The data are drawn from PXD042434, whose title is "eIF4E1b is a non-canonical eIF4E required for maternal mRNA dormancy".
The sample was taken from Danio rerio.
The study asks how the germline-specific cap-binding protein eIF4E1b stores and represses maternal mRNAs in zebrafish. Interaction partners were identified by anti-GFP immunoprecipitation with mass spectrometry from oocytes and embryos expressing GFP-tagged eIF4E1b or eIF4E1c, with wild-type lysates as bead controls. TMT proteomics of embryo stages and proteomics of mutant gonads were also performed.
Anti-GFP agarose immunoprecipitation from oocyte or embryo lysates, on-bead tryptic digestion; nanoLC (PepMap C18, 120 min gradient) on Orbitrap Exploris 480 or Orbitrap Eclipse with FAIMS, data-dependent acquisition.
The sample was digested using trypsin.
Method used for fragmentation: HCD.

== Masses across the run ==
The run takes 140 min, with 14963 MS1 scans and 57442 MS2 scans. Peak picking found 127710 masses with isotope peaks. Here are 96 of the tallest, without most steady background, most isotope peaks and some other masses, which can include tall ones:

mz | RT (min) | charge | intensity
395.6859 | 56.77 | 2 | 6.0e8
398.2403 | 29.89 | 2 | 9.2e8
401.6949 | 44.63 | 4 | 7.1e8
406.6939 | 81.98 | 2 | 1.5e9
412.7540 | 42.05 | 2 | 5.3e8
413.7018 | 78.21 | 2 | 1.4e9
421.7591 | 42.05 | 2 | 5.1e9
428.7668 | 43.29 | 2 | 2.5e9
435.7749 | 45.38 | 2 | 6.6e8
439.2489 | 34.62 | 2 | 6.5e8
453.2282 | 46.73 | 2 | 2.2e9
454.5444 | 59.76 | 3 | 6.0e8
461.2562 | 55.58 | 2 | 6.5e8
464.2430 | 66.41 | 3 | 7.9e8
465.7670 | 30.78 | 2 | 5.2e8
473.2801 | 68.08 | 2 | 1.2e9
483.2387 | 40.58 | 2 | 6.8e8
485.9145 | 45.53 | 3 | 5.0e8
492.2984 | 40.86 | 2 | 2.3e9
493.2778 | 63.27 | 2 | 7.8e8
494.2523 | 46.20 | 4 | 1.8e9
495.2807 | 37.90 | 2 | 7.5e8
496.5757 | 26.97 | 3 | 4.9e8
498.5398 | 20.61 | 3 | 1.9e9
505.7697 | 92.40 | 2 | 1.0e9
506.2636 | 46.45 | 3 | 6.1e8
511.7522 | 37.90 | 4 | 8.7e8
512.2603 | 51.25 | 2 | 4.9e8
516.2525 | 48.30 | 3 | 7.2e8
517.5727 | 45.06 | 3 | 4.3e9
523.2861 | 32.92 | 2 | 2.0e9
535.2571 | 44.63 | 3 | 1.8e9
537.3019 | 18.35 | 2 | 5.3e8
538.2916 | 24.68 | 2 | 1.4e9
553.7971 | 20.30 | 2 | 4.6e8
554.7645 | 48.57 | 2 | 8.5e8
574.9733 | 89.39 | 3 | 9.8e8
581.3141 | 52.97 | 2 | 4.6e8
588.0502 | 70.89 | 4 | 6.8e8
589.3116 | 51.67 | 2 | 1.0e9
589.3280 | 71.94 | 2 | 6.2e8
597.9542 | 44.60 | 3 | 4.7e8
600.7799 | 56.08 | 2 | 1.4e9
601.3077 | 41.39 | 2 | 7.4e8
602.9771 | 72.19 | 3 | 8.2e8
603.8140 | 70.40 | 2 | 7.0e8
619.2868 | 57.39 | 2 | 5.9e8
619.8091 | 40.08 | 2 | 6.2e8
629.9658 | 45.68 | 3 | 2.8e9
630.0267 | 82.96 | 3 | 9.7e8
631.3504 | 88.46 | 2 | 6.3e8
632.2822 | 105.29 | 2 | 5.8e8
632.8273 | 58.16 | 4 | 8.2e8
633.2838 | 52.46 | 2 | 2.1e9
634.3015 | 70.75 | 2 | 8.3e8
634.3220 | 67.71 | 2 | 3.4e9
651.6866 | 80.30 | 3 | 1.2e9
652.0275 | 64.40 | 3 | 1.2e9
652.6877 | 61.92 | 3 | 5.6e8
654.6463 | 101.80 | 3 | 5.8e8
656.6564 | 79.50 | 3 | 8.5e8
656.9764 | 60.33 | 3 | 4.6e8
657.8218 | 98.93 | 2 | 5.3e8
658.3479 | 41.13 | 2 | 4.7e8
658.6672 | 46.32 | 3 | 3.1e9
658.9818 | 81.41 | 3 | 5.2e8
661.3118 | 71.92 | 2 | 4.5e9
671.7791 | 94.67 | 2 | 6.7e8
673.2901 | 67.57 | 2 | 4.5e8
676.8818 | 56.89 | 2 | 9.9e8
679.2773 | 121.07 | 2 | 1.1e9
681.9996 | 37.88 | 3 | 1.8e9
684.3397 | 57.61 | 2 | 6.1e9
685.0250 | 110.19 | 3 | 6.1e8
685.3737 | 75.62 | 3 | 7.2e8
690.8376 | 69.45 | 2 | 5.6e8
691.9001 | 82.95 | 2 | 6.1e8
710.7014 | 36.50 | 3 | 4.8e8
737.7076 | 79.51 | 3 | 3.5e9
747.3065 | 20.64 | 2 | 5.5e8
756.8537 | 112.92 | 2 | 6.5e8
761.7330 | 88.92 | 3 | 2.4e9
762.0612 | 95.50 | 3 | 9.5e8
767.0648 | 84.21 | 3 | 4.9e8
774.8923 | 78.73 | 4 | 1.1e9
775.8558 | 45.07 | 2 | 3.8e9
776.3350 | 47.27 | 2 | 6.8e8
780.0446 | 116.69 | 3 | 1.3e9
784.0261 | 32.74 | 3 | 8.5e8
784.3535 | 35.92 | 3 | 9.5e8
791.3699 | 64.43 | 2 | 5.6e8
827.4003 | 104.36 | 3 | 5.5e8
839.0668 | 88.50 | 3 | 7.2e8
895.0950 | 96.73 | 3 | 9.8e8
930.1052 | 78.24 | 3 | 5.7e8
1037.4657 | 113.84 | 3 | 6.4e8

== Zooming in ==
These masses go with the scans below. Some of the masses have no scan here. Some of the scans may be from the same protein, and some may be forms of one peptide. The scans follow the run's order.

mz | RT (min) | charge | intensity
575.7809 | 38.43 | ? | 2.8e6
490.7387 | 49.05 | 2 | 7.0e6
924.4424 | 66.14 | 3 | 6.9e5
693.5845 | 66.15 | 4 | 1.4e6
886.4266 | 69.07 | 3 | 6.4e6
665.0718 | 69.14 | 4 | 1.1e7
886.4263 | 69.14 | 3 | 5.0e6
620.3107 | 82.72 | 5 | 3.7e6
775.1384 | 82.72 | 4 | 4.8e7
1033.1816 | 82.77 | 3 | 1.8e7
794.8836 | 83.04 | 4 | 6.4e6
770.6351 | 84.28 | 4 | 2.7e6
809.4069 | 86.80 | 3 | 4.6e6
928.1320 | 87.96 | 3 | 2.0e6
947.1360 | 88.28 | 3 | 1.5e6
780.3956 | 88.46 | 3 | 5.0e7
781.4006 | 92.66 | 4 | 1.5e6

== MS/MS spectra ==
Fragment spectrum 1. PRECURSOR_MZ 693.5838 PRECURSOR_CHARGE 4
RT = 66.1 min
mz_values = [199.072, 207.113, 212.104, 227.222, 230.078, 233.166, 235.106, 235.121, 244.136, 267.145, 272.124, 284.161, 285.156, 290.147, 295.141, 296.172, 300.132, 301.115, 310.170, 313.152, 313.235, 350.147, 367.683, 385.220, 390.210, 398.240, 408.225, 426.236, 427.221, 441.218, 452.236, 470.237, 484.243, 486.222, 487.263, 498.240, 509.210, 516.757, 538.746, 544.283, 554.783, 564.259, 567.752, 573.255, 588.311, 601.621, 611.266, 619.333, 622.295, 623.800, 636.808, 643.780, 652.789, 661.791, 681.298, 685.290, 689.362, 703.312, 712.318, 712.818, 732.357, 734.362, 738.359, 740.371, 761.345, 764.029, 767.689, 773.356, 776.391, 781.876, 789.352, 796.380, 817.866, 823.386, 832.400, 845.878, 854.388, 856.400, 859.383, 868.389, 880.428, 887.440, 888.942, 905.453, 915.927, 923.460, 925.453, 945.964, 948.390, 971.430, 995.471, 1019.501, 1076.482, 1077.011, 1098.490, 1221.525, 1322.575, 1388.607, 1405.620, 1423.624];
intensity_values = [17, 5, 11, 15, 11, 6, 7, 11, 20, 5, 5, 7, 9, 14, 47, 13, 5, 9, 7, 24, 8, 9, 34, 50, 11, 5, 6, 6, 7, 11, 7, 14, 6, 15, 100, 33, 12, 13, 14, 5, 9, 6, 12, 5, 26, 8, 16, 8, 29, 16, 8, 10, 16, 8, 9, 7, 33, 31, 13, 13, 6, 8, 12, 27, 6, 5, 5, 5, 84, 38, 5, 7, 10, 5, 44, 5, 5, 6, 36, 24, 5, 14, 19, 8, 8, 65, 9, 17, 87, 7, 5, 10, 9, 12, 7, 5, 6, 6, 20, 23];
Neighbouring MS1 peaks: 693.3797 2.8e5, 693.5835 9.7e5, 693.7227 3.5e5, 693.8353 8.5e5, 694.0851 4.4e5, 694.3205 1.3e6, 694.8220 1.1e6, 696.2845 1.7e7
ID: NDAAHLPHDYSTTPGGTLFSTTPGGTR [99%]
Ions assigned: int(FS-CO) at 207.113, int(PGG) at 212.104, b2 at 230.078, int(FS) at 235.106, int(PH) at 235.121, y5++ at 244.136, b3 at 301.115, int(TPGG) at 313.152, int(PHD) at 350.147, y4 at 390.210, int(PGGTL) at 426.236, y5-NH3 at 470.237, b9++ at 486.222, y5 at 487.263, b5 at 509.210, b10++ at 567.752, y6 at 588.311, b11++ at 611.266, b6 at 622.295, b12-H2O++ at 652.789, b12++ at 661.791, y7 at 689.362, b13-H2O++ at 703.312, b13++ at 712.318, b13++ isotope at 712.818, y8 at 776.391, b15++ at 789.352, b16++ at 817.866, b8 at 856.400, b17-H2O++ at 859.383, b17++ at 868.389, y9-H2O at 905.453, b18-H2O++ at 915.927, y9 at 923.460, b9 at 971.430, b11 at 1221.525, b12 at 1322.575, b13-H2O at 1405.620, b13 at 1423.624

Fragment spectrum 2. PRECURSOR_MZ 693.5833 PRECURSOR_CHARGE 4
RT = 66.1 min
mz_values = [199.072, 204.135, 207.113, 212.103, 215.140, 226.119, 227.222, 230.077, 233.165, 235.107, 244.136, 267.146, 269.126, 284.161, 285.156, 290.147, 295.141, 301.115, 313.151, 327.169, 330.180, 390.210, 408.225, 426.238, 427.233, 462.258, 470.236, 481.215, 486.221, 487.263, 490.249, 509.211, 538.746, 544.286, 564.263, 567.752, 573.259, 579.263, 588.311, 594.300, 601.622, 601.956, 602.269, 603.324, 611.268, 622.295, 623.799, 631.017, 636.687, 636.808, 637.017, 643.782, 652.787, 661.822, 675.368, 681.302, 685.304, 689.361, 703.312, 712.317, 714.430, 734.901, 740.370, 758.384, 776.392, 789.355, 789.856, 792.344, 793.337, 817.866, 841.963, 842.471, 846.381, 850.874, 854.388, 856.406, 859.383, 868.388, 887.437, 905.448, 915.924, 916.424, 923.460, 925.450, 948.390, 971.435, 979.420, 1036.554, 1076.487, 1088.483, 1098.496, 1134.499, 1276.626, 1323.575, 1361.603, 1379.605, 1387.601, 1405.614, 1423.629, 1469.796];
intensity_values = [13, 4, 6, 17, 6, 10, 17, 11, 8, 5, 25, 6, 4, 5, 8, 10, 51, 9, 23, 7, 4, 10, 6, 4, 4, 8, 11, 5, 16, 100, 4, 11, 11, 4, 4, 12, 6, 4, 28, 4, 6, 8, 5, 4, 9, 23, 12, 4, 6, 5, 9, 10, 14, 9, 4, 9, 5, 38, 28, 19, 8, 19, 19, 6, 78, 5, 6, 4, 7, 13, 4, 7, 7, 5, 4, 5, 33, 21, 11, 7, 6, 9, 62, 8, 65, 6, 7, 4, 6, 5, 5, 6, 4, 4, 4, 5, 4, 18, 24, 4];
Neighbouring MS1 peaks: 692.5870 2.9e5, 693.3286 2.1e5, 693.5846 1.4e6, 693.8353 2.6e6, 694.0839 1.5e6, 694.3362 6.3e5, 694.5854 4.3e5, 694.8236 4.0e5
The same precursor as scan 1 and at about the same time. Shared peaks include scan 1's b17++, y4, y5, y5++, y6, y7, y8 and y9.
ID: NDAAHLPHDYSTTPGGTLFSTTPGGTR [99%]
Ions assigned: int(FS-CO) at 207.113, int(PGG) at 212.103, int(TL) at 215.140, b2 at 230.077, int(FS) at 235.107, y5++ at 244.136, b3 at 301.115, int(TPGG) at 313.151, y4 at 390.210, int(PGGTL) at 426.238, y5-NH3 at 470.236, a5 at 481.215, b9++ at 486.221, y5 at 487.263, b5 at 509.211, b10++ at 567.752, b17+++ at 579.263, y6 at 588.311, a6 at 594.300, b11-H2O++ at 602.269, b11++ at 611.268, b6 at 622.295, b12-H2O++ at 652.787, y7 at 689.361, b13-H2O++ at 703.312, b13++ at 712.317, y8-H2O at 758.384, y8 at 776.392, b15++ at 789.355, b15++ isotope at 789.856, b16++ at 817.866, b8 at 856.406, b17-H2O++ at 859.383, b17++ at 868.388, y9-H2O at 905.448, b18-H2O++ at 915.924, b18-NH3++ at 916.424, y9 at 923.460, b9 at 971.435, y10 at 1036.554, b10 at 1134.499, b13-H2O at 1405.614, b13 at 1423.629

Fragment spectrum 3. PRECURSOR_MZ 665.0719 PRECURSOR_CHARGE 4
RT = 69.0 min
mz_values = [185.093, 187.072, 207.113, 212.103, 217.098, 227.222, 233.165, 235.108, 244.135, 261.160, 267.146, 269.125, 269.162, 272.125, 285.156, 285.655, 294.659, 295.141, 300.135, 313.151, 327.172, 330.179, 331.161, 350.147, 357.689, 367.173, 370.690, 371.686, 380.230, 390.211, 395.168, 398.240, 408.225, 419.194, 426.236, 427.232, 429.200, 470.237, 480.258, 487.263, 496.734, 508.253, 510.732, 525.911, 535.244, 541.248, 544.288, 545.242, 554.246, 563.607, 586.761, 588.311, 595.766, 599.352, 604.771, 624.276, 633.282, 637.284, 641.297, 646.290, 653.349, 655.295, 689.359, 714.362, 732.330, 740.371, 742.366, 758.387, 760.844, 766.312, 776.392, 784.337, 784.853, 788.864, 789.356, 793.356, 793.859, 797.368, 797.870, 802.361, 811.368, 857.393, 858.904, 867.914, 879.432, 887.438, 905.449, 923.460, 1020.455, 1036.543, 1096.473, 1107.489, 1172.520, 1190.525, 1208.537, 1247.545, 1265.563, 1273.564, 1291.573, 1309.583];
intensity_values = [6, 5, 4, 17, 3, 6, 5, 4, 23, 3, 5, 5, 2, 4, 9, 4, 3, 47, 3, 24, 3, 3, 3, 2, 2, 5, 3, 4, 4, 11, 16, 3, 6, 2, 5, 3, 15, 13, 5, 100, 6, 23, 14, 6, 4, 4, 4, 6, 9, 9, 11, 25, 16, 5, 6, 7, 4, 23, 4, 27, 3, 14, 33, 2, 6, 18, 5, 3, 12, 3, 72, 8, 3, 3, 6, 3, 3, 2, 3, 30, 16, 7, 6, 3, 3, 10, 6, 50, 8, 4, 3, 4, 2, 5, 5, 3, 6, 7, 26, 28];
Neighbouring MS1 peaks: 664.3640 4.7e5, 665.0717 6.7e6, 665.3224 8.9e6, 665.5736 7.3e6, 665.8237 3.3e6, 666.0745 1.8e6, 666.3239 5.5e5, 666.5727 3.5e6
Against scan 2, the neutral mass is about 114.05 Da lighter. Shared peaks include scan 2's y4, y5, y5++, y6, y7, y8, y9 and y10. Shifted by that mass: scan 2's b3 to 187.072 (b2 here), b5 to 395.168 (b4 here), b6 to 508.253 (b5 here), b8 to 742.366 (b7 here), b9 to 857.393 (b8 here).
ID: DAAHLPHDYSTTPGGTLFSTTPGGTR [99%]
Ions assigned: b2 at 187.072, int(FS-CO) at 207.113, int(PGG) at 212.103, int(FS-H2O) at 217.098, int(LF-CO) at 233.165, int(FS) at 235.108, y5++ at 244.135, int(LF) at 261.160, y6-H2O++ at 285.655, y6++ at 294.659, int(TPGG) at 313.151, int(PHD) at 350.147, a4 at 367.173, b7++ at 371.686, y4 at 390.211, b4 at 395.168, int(PGGTL) at 426.236, b8++ at 429.200, y5-NH3 at 470.237, a5 at 480.258, y5 at 487.263, b5 at 508.253, b9++ at 510.732, b16+++ at 541.248, b10-H2O++ at 545.242, b10++ at 554.246, y6 at 588.311, b11-H2O++ at 595.766, b11++ at 604.771, b12-H2O++ at 646.290, b12++ at 655.295, y7 at 689.359, b14++ at 732.330, b7 at 742.366, y8-H2O at 758.387, b15++ at 760.844, y8 at 776.392, b16-H2O++ at 802.361, b16++ at 811.368, b8 at 857.393, b17-H2O++ at 858.904, b17++ at 867.914, y9-H2O at 905.449, y9 at 923.460, b9 at 1020.455, y10 at 1036.543, b10 at 1107.489, b11-H2O at 1190.525, b11 at 1208.537, b12-H2O at 1291.573, b12 at 1309.583

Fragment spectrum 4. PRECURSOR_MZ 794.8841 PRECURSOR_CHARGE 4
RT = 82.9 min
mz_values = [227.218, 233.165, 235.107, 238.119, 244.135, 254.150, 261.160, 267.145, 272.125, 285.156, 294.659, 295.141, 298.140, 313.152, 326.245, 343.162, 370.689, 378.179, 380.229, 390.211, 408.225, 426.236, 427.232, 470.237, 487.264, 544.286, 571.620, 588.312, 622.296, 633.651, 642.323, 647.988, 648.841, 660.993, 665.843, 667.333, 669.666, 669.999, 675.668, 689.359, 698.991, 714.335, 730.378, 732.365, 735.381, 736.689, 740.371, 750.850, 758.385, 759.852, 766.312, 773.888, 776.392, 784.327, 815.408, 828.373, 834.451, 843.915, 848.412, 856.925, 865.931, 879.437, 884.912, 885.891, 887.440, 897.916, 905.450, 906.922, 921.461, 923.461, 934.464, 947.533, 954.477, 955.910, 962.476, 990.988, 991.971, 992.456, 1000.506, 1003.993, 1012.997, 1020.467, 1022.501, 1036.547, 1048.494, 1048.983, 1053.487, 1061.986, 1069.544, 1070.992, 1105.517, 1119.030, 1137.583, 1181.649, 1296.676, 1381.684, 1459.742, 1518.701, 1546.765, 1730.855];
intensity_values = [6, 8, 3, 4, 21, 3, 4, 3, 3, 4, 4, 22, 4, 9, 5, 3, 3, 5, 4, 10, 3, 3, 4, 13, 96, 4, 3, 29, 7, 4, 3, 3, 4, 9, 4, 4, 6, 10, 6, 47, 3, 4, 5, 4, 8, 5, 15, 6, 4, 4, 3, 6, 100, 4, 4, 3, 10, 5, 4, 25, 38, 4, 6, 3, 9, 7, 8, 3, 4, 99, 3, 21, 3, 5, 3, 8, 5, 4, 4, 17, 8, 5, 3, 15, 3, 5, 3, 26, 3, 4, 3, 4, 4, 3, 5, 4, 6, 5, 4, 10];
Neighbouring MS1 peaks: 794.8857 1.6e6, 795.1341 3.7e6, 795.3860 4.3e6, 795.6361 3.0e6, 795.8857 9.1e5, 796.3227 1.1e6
Relative to scan 1, this peptide measures about 405.20 Da heavier. Shared peaks include scan 1's y4, y5, y5++, y6, y7, y8 and y9. Moved by the same mass, divided by the ion's charge: that scan's b16++ to 1020.467 (b19++ here), b17++ to 1070.992 (b20++ here).
ID: VILNDAAHLPHDYST[Phospho]TPGGTLFSTTPGGTR [55%]; VILNDAAHLPHDYSTT[Phospho]PGGTLFSTTPGGTR [40%]
Ions assigned for the first candidate: int(LF-CO) at 233.165, int(FS) at 235.107, y5++ at 244.135, int(LF) at 261.160, y6++ at 294.659, int(TPGG) at 313.152, b3 at 326.245, int(LND) at 343.162, y4 at 390.211, int(PGGTL) at 426.236, y5-NH3 at 470.237, y5 at 487.264, y6 at 588.312, b12++ at 648.841, y14-H2O++ at 665.843, y7 at 689.359, b20+++ at 714.335, b13++ at 730.378, y8-H2O at 758.385, b14++ at 773.888, y8 at 776.392, b15-H3PO4++ at 815.408, b8 at 834.451, b16-H3PO4++ at 865.931, y9-H2O at 905.450, y9 at 923.461, b9 at 947.533, b19++ at 1020.467, y10 at 1036.547, b20-H2O++ at 1061.986, b20++ at 1070.992, b21-NH3++ at 1119.030, y11 at 1137.583, b11 at 1181.649, b12 at 1296.676, b13 at 1459.742, b14 at 1546.765, b16-H3PO4 at 1730.855

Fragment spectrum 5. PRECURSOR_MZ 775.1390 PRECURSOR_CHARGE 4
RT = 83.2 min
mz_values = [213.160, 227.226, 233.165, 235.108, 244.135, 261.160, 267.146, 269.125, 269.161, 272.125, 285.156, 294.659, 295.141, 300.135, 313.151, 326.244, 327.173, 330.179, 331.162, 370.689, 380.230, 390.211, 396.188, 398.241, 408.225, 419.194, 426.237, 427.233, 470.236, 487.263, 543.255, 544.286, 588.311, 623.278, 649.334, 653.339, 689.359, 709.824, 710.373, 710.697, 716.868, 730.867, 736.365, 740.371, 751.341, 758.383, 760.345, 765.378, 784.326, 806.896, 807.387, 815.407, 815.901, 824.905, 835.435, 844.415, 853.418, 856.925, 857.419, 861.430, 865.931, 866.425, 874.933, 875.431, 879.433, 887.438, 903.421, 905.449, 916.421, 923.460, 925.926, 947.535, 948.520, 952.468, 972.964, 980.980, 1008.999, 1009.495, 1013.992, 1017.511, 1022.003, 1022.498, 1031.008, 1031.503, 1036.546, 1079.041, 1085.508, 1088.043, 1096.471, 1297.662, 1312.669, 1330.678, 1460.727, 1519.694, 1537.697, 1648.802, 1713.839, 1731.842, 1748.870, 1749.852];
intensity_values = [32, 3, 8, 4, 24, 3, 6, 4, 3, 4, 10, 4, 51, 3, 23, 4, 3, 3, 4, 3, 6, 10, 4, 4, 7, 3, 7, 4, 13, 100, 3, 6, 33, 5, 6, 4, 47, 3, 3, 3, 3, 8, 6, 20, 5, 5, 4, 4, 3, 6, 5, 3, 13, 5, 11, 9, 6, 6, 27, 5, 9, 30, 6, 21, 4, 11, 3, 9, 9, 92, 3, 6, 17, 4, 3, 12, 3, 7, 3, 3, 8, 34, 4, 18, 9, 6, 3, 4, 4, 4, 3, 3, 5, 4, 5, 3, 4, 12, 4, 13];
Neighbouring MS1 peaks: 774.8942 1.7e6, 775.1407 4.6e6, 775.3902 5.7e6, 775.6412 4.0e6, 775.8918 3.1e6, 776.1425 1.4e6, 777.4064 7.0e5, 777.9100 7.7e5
Compared with scan 1, this peptide measures about 326.22 Da heavier. The peaks in common include scan 1's y4, y5, y5++, y6, y7 and y9. Moved by the same mass, divided by the ion's charge: that scan's b5 to 835.435 (b8 here), b6 to 948.520 (b9 here), b9 to 1297.662 (b12 here), b9++ to 649.334 (b12++ here), b10++ to 730.867 (b13++ here).
ID: VILN[Deamidated]DAAHLPHDYSTTPGGTLFSTTPGGTR [90%]
Ions assigned: b2 at 213.160, int(LF-CO) at 233.165, int(FS) at 235.108, y5++ at 244.135, int(LF) at 261.160, y6++ at 294.659, int(TPGG) at 313.151, b3 at 326.244, y4 at 390.211, int(PGGTL) at 426.237, y5-NH3 at 470.236, y5 at 487.263, y6 at 588.311, b12++ at 649.334, y7 at 689.359, y15-NH3++ at 716.868, b13++ at 730.867, y8-H2O at 758.383, b14-H2O++ at 765.378, b15-H2O++ at 815.901, b15++ at 824.905, b8 at 835.435, b16-H2O++ at 866.425, b16++ at 875.431, y9-H2O at 905.449, y9 at 923.460, b9 at 948.520, b18++ at 952.468, b19++ at 980.980, b20-H2O++ at 1022.498, b20++ at 1031.503, y10 at 1036.546, b21-H2O++ at 1079.041, b21++ at 1088.043, b12 at 1297.662, y14-H2O at 1330.678, b13 at 1460.727, b15 at 1648.802, b16-H2O at 1731.842, b16 at 1749.852

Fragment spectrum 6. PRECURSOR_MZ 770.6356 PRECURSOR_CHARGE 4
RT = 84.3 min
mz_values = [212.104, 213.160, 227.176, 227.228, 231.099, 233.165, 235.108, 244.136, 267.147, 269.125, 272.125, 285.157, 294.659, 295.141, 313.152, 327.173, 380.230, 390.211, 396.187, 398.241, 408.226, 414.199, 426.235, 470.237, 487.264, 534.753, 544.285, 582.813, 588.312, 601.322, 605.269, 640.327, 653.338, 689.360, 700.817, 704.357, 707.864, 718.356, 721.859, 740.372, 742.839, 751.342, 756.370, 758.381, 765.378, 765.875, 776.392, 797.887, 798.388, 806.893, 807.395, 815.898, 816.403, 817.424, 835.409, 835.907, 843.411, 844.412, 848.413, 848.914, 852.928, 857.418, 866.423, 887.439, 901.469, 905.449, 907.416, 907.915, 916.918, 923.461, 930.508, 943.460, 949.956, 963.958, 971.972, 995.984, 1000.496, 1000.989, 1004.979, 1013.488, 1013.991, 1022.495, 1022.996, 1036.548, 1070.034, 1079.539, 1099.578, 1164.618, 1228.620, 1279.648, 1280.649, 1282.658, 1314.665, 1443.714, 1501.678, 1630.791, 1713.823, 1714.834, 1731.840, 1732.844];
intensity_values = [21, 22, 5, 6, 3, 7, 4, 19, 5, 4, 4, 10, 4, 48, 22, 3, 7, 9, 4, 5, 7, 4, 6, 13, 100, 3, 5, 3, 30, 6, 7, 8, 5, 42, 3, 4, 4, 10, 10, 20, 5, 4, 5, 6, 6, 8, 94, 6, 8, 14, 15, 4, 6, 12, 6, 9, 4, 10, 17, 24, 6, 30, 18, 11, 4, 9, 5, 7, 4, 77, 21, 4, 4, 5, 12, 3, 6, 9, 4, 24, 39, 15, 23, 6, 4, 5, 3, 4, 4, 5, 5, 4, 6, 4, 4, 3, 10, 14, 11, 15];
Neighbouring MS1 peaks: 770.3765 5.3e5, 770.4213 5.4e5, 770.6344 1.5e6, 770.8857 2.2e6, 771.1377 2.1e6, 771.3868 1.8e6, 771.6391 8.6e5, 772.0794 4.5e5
Relative to scan 5, this peptide measures about 18.01 Da lighter. Recurring here: scan 5's y4, y5, y5++, y6, y6++, y7, y9 and y10. Shifted by that mass, divided by the ion's charge: scan 5's b8 to 817.424, b9 to 930.508, b12 to 1279.648, b12++ to 640.327, b13++ to 721.859.
ID: VILN[Ammonia-loss]DAAHLPHDYSTTPGGTLFSTTPGGTR [65%]
Ions assigned: int(PGG) at 212.104, b2 at 213.160, int(IL) at 227.176, int(FS) at 235.108, y5++ at 244.136, y6++ at 294.659, int(TPGG) at 313.152, y4 at 390.211, int(PGGTL) at 426.235, y5-NH3 at 470.237, y5 at 487.264, b11++ at 582.813, y6 at 588.312, b12++ at 640.327, y7 at 689.360, b13++ at 721.859, b14-H2O++ at 756.370, y8-H2O at 758.381, b14++ at 765.378, b14++ isotope at 765.875, y8 at 776.392, b15-H2O++ at 806.893, b15-H2O++ isotope at 807.395, b15++ at 815.898, b15++ isotope at 816.403, b8 at 817.424, b16-H2O++ at 857.418, b16++ at 866.423, y9-H2O at 905.449, y9 at 923.461, b9 at 930.508, b18++ at 943.460, b19++ at 971.972, b20-H2O++ at 1013.488, b20-NH3++ at 1013.991, b20++ at 1022.495, b20++ isotope at 1022.996, y10 at 1036.548, b21-H2O++ at 1070.034, b11 at 1164.618, b12 at 1279.648, b12 isotope at 1280.649, b15 at 1630.791, b16-H2O at 1713.823, b16-H2O isotope at 1714.834, b16 at 1731.840, b16 isotope at 1732.844

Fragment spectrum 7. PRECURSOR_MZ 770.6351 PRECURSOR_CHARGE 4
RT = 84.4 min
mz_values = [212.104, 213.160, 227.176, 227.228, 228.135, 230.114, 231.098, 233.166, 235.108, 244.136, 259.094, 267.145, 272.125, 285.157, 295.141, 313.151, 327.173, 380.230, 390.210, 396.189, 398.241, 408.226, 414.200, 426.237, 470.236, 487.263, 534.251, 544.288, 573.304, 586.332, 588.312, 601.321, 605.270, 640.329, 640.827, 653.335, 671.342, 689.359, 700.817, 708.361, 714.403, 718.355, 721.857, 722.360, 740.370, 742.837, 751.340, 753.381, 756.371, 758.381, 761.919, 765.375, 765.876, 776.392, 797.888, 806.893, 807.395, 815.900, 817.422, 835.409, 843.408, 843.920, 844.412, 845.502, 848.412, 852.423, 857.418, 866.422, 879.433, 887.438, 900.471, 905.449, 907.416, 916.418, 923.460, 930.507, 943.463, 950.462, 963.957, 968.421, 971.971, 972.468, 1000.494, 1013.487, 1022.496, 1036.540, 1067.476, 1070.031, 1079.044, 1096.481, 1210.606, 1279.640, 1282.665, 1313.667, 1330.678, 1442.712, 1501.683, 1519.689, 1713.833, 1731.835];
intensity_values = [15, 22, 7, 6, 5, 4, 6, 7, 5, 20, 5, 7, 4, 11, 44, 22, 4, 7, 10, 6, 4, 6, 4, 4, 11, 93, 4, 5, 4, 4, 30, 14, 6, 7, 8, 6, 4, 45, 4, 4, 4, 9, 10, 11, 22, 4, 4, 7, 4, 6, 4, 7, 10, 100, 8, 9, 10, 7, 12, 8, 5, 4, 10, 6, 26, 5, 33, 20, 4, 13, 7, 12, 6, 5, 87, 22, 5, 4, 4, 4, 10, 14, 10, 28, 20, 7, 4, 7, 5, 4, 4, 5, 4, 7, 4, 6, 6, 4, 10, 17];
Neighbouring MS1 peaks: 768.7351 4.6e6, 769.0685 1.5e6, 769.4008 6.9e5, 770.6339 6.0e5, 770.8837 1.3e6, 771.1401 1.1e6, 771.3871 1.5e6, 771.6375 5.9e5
Relative to scan 5, the neutral mass is about 18.02 Da lighter. Recurring here: that scan's b2, y4, y5, y5++, y6, y7, y9 and y10. Moved by the same mass, divided by the ion's charge: that scan's b8 to 817.422, b9 to 930.507, b12 to 1279.640, b12++ to 640.329, b13 to 1442.712.
ID: VILN[Ammonia-loss]DAAHLPHDYSTTPGGTLFSTTPGGTR [65%]
Ions assigned: int(PGG) at 212.104, b2 at 213.160, int(IL) at 227.176, int(FS) at 235.108, y5++ at 244.136, int(TPGG) at 313.151, y4 at 390.210, int(PGGTL) at 426.237, y5-NH3 at 470.236, y5 at 487.263, int(PGGTLF) at 573.304, y6 at 588.312, b12++ at 640.329, b12++ isotope at 640.827, y7-H2O at 671.342, y7 at 689.359, b13++ at 721.857, b13++ isotope at 722.360, b14-H2O++ at 756.371, y8-H2O at 758.381, b14++ at 765.375, b14++ isotope at 765.876, y8 at 776.392, b15-H2O++ at 806.893, b15-H2O++ isotope at 807.395, b15++ at 815.900, b8 at 817.422, b16-H2O++ at 857.418, b16++ at 866.422, y9-H2O at 905.449, y9 at 923.460, b9 at 930.507, b18++ at 943.463, b19++ at 971.971, b19++ isotope at 972.468, b20-H2O++ at 1013.487, b20++ at 1022.496, y10 at 1036.540, b21-H2O++ at 1070.031, b21++ at 1079.044, b12 at 1279.640, y14-H2O at 1330.678, b13 at 1442.712, b16-H2O at 1713.833, b16 at 1731.835

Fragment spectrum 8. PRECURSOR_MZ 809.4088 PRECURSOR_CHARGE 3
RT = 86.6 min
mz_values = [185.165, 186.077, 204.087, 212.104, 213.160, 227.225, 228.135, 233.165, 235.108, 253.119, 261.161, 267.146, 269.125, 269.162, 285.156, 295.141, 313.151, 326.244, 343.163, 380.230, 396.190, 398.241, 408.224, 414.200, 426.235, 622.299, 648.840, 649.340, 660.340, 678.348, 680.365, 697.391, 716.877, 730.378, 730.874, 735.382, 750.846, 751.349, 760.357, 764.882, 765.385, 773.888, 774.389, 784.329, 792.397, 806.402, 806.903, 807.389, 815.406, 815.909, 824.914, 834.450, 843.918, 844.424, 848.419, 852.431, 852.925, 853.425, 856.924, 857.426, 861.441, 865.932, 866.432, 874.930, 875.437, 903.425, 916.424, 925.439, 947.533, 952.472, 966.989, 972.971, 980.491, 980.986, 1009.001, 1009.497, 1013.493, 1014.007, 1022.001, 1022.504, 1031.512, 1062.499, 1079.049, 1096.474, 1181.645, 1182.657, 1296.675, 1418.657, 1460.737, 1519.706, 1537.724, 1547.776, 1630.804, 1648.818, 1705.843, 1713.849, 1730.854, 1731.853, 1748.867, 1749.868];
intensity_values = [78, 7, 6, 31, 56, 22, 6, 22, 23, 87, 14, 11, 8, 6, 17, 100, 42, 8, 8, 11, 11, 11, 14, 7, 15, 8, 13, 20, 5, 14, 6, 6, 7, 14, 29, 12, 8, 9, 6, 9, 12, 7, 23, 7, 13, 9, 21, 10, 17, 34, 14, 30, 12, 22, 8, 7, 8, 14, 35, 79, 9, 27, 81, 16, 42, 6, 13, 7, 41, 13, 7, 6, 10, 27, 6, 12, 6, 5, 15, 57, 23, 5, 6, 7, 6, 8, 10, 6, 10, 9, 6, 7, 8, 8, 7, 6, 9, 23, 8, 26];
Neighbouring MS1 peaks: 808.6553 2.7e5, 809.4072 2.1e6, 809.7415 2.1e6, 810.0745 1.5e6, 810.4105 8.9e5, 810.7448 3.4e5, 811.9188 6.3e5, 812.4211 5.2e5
ID: VILNDAAHLPHDYSTTPGGTLFS [99%]
Ions assigned: a2 at 185.165, int(PGG) at 212.104, b2 at 213.160, int(LN) at 228.135, int(LF-CO) at 233.165, y2-H2O at 235.108, y2 at 253.119, int(LF) at 261.161, int(TPGG) at 313.151, b3 at 326.244, int(LND) at 343.163, int(LNDA) at 414.200, int(PGGTL) at 426.235, b12++ at 648.840, b12++ isotope at 649.340, y7-H2O at 660.340, y7 at 678.348, b7-NH3 at 680.365, b7 at 697.391, b13++ at 730.378, b14-H2O++ at 764.882, b14-H2O++ isotope at 765.385, b14++ at 773.888, b15-H2O++ at 815.406, b8 at 834.450, b16-H2O++ at 865.932, b16++ at 874.930, b9 at 947.533, b19++ at 980.491, b20-H2O++ at 1022.001, b20-NH3++ at 1022.504, b11 at 1181.645, b11 isotope at 1182.657, b12 at 1296.675, b15-NH3 at 1630.804, b16-H2O at 1730.854, b16-NH3 at 1731.853, b16 at 1748.867

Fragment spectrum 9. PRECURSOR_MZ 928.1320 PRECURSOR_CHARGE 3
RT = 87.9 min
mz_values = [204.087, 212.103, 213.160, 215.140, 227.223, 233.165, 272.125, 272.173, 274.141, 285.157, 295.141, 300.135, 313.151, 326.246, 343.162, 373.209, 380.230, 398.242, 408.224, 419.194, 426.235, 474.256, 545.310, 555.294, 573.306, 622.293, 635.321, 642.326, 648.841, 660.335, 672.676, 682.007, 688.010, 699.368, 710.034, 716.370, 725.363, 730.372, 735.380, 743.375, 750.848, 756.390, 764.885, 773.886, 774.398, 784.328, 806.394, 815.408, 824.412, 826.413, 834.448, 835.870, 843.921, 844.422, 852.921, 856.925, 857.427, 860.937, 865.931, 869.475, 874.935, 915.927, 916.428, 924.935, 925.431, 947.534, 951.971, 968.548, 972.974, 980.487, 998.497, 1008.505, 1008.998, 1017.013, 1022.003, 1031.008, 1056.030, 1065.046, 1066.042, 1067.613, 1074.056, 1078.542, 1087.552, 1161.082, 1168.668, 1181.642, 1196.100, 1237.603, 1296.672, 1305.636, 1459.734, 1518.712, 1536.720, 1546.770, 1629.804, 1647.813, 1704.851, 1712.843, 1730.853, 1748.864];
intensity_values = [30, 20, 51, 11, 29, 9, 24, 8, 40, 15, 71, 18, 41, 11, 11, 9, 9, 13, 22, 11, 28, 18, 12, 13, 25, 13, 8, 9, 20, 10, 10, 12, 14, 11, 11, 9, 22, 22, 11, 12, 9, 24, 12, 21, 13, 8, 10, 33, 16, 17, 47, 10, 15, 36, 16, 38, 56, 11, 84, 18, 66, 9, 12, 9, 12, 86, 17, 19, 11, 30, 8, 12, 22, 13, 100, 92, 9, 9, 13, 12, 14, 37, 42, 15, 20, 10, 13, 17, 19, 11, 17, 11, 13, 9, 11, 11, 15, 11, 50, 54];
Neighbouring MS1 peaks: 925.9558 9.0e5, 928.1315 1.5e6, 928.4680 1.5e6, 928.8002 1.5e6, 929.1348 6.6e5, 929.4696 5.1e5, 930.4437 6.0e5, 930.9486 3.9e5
Against scan 8, the neutral mass is about 356.17 Da heavier. Shared peaks include that scan's b11, b12, b12++, b13++, b14++, b16, b16++ and b19++.
ID: VILNDAAHLPHDYSTTPGGTLFSTTPG [99%]
Ions assigned: int(PGG) at 212.103, b2 at 213.160, int(TL) at 215.140, y3 at 274.141, int(TPGG) at 313.151, b3 at 326.246, int(LND) at 343.162, int(PGGTL) at 426.235, int(PGGTLF) at 573.306, b12++ at 648.841, b13++ at 730.372, b14-H2O++ at 764.885, b14++ at 773.886, b15-H2O++ at 815.408, b15++ at 824.412, b8 at 834.448, b16-H2O++ at 865.931, b16++ at 874.935, b9 at 947.534, b18++ at 951.971, b19++ at 980.487, b20-H2O++ at 1022.003, b20++ at 1031.008, b21-H2O++ at 1078.542, b21++ at 1087.552, b22++ at 1161.082, b11 at 1181.642, b12 at 1296.672, b13 at 1459.734, b14 at 1546.770, b15-H2O at 1629.804, b15 at 1647.813, b16-H2O at 1730.853, b16 at 1748.864

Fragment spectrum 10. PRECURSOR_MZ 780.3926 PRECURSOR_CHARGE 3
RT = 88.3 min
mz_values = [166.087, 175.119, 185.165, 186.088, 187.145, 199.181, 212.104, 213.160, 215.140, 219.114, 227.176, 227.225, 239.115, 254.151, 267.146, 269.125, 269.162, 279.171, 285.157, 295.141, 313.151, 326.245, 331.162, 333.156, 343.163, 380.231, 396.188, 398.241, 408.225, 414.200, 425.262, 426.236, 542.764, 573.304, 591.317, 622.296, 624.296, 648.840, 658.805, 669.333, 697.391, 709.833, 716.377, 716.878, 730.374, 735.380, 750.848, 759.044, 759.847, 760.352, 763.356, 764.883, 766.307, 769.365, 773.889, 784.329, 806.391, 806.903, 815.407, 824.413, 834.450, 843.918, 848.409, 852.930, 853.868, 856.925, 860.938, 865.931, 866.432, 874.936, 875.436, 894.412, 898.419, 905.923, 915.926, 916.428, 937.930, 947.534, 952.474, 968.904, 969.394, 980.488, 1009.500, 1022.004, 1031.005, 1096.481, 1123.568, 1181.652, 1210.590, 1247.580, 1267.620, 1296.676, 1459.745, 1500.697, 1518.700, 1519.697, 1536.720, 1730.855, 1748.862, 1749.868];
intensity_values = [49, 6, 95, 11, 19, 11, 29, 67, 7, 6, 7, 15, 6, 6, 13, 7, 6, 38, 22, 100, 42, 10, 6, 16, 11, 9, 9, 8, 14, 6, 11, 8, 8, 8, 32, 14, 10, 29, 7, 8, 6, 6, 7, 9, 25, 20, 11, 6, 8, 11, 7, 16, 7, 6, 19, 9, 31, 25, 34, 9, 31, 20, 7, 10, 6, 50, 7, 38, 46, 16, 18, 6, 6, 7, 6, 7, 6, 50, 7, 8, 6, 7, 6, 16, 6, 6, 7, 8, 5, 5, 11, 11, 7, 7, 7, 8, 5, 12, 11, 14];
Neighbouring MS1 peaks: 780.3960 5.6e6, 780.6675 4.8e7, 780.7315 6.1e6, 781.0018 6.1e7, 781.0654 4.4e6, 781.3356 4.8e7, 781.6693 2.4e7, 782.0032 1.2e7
Compared with scan 8, the neutral mass is about 87.05 Da lighter. Shared peaks include scan 8's b11, b12, b12++, b13++, b14++, b16, b16++ and b19++.
ID: VILNDAAHLPHDYSTTPGGTLF [99%]
Ions assigned: y1 at 166.087, a2 at 185.165, int(TL-CO) at 187.145, int(IL-CO) at 199.181, int(PGG) at 212.104, b2 at 213.160, int(TL) at 215.140, int(IL) at 227.176, y2 at 279.171, int(TPGG) at 313.151, b3 at 326.245, int(LND) at 343.163, int(LNDA) at 414.200, int(PGGTL) at 426.236, y6-H2O at 573.304, y6 at 591.317, b12++ at 648.840, b7 at 697.391, b13++ at 730.374, b14-H2O++ at 764.883, b14++ at 773.889, b15-H2O++ at 815.407, b15++ at 824.413, b8 at 834.450, y16-H2O++ at 848.409, b16-H2O++ at 865.931, b16-NH3++ at 866.432, b16++ at 874.936, b16++ isotope at 875.436, b9 at 947.534, b19++ at 980.488, b20-H2O++ at 1022.004, b20++ at 1031.005, b11 at 1181.652, b12 at 1296.676, b13 at 1459.745, b16-H2O at 1730.855, b16 at 1748.862, b16 isotope at 1749.868

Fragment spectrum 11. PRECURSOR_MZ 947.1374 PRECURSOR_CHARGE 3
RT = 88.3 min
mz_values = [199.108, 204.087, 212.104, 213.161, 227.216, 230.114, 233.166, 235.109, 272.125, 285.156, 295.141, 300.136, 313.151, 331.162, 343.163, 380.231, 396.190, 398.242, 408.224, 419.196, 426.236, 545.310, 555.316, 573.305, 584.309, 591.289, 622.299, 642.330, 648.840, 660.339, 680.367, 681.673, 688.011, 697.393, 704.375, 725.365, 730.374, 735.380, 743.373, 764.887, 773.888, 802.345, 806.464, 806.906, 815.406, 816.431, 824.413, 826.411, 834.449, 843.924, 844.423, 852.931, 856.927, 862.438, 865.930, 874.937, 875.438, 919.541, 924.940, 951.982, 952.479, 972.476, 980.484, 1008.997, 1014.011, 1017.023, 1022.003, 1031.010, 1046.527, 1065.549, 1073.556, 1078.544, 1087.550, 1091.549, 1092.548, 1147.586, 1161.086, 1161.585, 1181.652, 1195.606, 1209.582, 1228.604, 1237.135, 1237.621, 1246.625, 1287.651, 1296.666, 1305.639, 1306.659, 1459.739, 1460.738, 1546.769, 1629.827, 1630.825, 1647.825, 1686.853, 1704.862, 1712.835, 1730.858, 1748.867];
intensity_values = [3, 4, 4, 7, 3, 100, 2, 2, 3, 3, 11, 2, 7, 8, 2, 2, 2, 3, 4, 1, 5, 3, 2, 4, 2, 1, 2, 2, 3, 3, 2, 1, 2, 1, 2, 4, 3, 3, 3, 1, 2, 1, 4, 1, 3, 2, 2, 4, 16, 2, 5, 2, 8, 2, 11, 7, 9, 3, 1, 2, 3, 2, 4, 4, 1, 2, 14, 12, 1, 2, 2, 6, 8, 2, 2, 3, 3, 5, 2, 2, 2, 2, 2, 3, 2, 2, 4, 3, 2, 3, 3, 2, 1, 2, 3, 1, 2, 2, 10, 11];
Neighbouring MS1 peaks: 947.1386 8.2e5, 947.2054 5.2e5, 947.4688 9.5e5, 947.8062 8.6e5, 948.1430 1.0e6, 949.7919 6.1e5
Relative to scan 9, the neutral mass is about 57.02 Da heavier. The peaks in common include scan 9's b15++, b16, b16++, b18++, b19++, b20++, b21++ and b22++. Shifted by that mass: that scan's y3 to 331.162 (y4 here).
ID: VILNDAAHLPHDYSTTPGGTLFSTTPGG [99%]
Ions assigned: int(TP) at 199.108, y3-H2O at 212.104, b2 at 213.161, y3 at 230.114, int(FS) at 235.109, y4-H2O at 313.151, y4 at 331.162, int(LND) at 343.163, int(PGGTL) at 426.236, b5 at 555.316, int(PGGTLF) at 573.305, b12++ at 648.840, b7-NH3 at 680.367, b7 at 697.393, b13++ at 730.374, b14-H2O++ at 764.887, b14++ at 773.888, b15-H2O++ at 815.406, b8-H2O at 816.431, b15++ at 824.413, b8 at 834.449, y9-H2O at 862.438, b16-H2O++ at 865.930, b16++ at 874.937, b16++ isotope at 875.438, b18++ at 951.982, b18++ isotope at 952.479, b19++ at 980.484, b20-H2O++ at 1022.003, b20++ at 1031.010, b21-H2O++ at 1078.544, b21++ at 1087.550, y12 at 1091.549, y12 isotope at 1092.548, b22++ at 1161.086, b22++ isotope at 1161.585, b11 at 1181.652, b23-H2O++ at 1195.606, b12 at 1296.666, b25++ at 1305.639, b13 at 1459.739, b13 isotope at 1460.738, b14 at 1546.769, b15 at 1647.825, b16-H2O at 1730.858, b16 at 1748.867

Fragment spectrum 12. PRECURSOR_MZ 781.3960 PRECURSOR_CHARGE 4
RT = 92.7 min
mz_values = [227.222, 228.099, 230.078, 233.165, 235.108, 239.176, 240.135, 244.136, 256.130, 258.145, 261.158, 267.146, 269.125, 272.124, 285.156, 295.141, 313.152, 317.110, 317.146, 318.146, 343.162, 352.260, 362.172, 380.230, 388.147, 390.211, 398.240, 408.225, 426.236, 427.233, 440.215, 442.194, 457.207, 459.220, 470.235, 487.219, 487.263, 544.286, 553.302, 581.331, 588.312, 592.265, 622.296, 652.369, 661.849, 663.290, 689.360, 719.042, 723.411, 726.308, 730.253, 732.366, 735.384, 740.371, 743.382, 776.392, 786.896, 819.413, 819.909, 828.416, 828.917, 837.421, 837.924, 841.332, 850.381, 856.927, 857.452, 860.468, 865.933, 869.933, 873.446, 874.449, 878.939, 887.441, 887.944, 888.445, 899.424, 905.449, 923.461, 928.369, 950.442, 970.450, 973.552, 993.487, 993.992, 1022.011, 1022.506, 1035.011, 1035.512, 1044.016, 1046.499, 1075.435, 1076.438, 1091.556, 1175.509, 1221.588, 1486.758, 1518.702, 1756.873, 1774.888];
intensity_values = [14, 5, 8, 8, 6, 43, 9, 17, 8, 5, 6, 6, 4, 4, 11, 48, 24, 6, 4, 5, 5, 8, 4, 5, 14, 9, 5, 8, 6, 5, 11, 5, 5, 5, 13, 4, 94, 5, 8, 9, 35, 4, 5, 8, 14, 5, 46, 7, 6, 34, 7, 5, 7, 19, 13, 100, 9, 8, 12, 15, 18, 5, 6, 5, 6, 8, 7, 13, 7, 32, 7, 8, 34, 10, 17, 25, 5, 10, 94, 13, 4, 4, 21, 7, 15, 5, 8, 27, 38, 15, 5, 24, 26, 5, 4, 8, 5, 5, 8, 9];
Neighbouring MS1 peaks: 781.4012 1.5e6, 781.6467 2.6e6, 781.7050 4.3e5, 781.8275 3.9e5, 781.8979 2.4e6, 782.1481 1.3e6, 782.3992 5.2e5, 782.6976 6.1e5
Against scan 5, the neutral mass is about 25.03 Da heavier. Recurring here: that scan's y4, y5, y5++, y6, y7 and y9. Moved by the same mass, divided by the ion's charge: that scan's b8 to 860.468, b9 to 973.552, b12++ to 661.849, b13++ to 743.382, b15++ to 837.421.
ID: [Delta:H(2)C(2)]-VILNDAAHLPHDYSTTPGGTLFSTTPGGTR [80%]
Ions assigned: int(ND) at 230.078, int(FS) at 235.108, b2 at 239.176, y5++ at 244.136, int(TPG) at 256.130, int(TPGG) at 313.152, int(LND) at 343.162, b3 at 352.260, y4 at 390.211, int(PGGTL) at 426.236, y5-NH3 at 470.235, y5 at 487.263, b5 at 581.331, y6 at 588.312, b6 at 652.369, b12++ at 661.849, y7 at 689.360, b7 at 723.411, b13++ at 743.382, y8 at 776.392, b14++ at 786.896, y17++ at 819.413, y17++ isotope at 819.909, b15-H2O++ at 828.416, b15-H2O++ isotope at 828.917, b15++ at 837.421, b15++ isotope at 837.924, b8 at 860.468, b16-H2O++ at 878.939, b16++ at 887.944, b16++ isotope at 888.445, y9-H2O at 905.449, y9 at 923.461, b9 at 973.552, b19++ at 993.487, b19++ isotope at 993.992, b20-H2O++ at 1035.011, b20-NH3++ at 1035.512, b20++ at 1044.016, b21-H2O++ at 1091.556, b16-H2O at 1756.873, b16 at 1774.888

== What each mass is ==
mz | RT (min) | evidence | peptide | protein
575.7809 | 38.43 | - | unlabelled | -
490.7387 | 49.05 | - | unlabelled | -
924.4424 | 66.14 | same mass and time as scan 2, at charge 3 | NDAAHLPHDYSTTPGGTLFSTTPGGTR | eif4ebp1
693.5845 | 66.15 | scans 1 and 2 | NDAAHLPHDYSTTPGGTLFSTTPGGTR | eif4ebp1
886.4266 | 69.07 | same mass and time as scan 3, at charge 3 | DAAHLPHDYSTTPGGTLFSTTPGGTR | eif4ebp1
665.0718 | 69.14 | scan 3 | DAAHLPHDYSTTPGGTLFSTTPGGTR | eif4ebp1
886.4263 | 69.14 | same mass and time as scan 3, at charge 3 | DAAHLPHDYSTTPGGTLFSTTPGGTR | eif4ebp1
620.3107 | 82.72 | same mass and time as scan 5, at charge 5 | VILN[Deamidated]DAAHLPHDYSTTPGGTLFSTTPGGTR | eif4ebp1
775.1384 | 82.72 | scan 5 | VILN[Deamidated]DAAHLPHDYSTTPGGTLFSTTPGGTR | eif4ebp1
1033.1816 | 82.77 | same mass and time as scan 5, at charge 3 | VILN[Deamidated]DAAHLPHDYSTTPGGTLFSTTPGGTR | eif4ebp1
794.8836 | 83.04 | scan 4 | VILNDAAHLPHDYST[Phospho]TPGGTLFSTTPGGTR (site uncertain) | eif4ebp1
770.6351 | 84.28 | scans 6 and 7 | VILN[Ammonia-loss]DAAHLPHDYSTTPGGTLFSTTPGGTR (uncertain) | eif4ebp1, if the peptide is right
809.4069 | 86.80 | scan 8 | VILNDAAHLPHDYSTTPGGTLFS | eif4ebp1
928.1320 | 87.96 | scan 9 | VILNDAAHLPHDYSTTPGGTLFSTTPG | eif4ebp1
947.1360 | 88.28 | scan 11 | VILNDAAHLPHDYSTTPGGTLFSTTPGG | eif4ebp1
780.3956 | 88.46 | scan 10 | VILNDAAHLPHDYSTTPGGTLF | eif4ebp1
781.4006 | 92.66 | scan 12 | [Delta:H(2)C(2)]-VILNDAAHLPHDYSTTPGGTLFSTTPGGTR (uncertain) | eif4ebp1, if the peptide is right

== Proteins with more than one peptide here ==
- Scans 1, 2, 3, 4, 5, 8, 9, 10 and 11: 7 peptides of Eukaryotic translation initiation factor 4E-binding protein 1 (eif4ebp1, Q6PFS8). These scans cover residues 19-48 of its 120 residues. Scans 6, 7 and 12 may belong here too.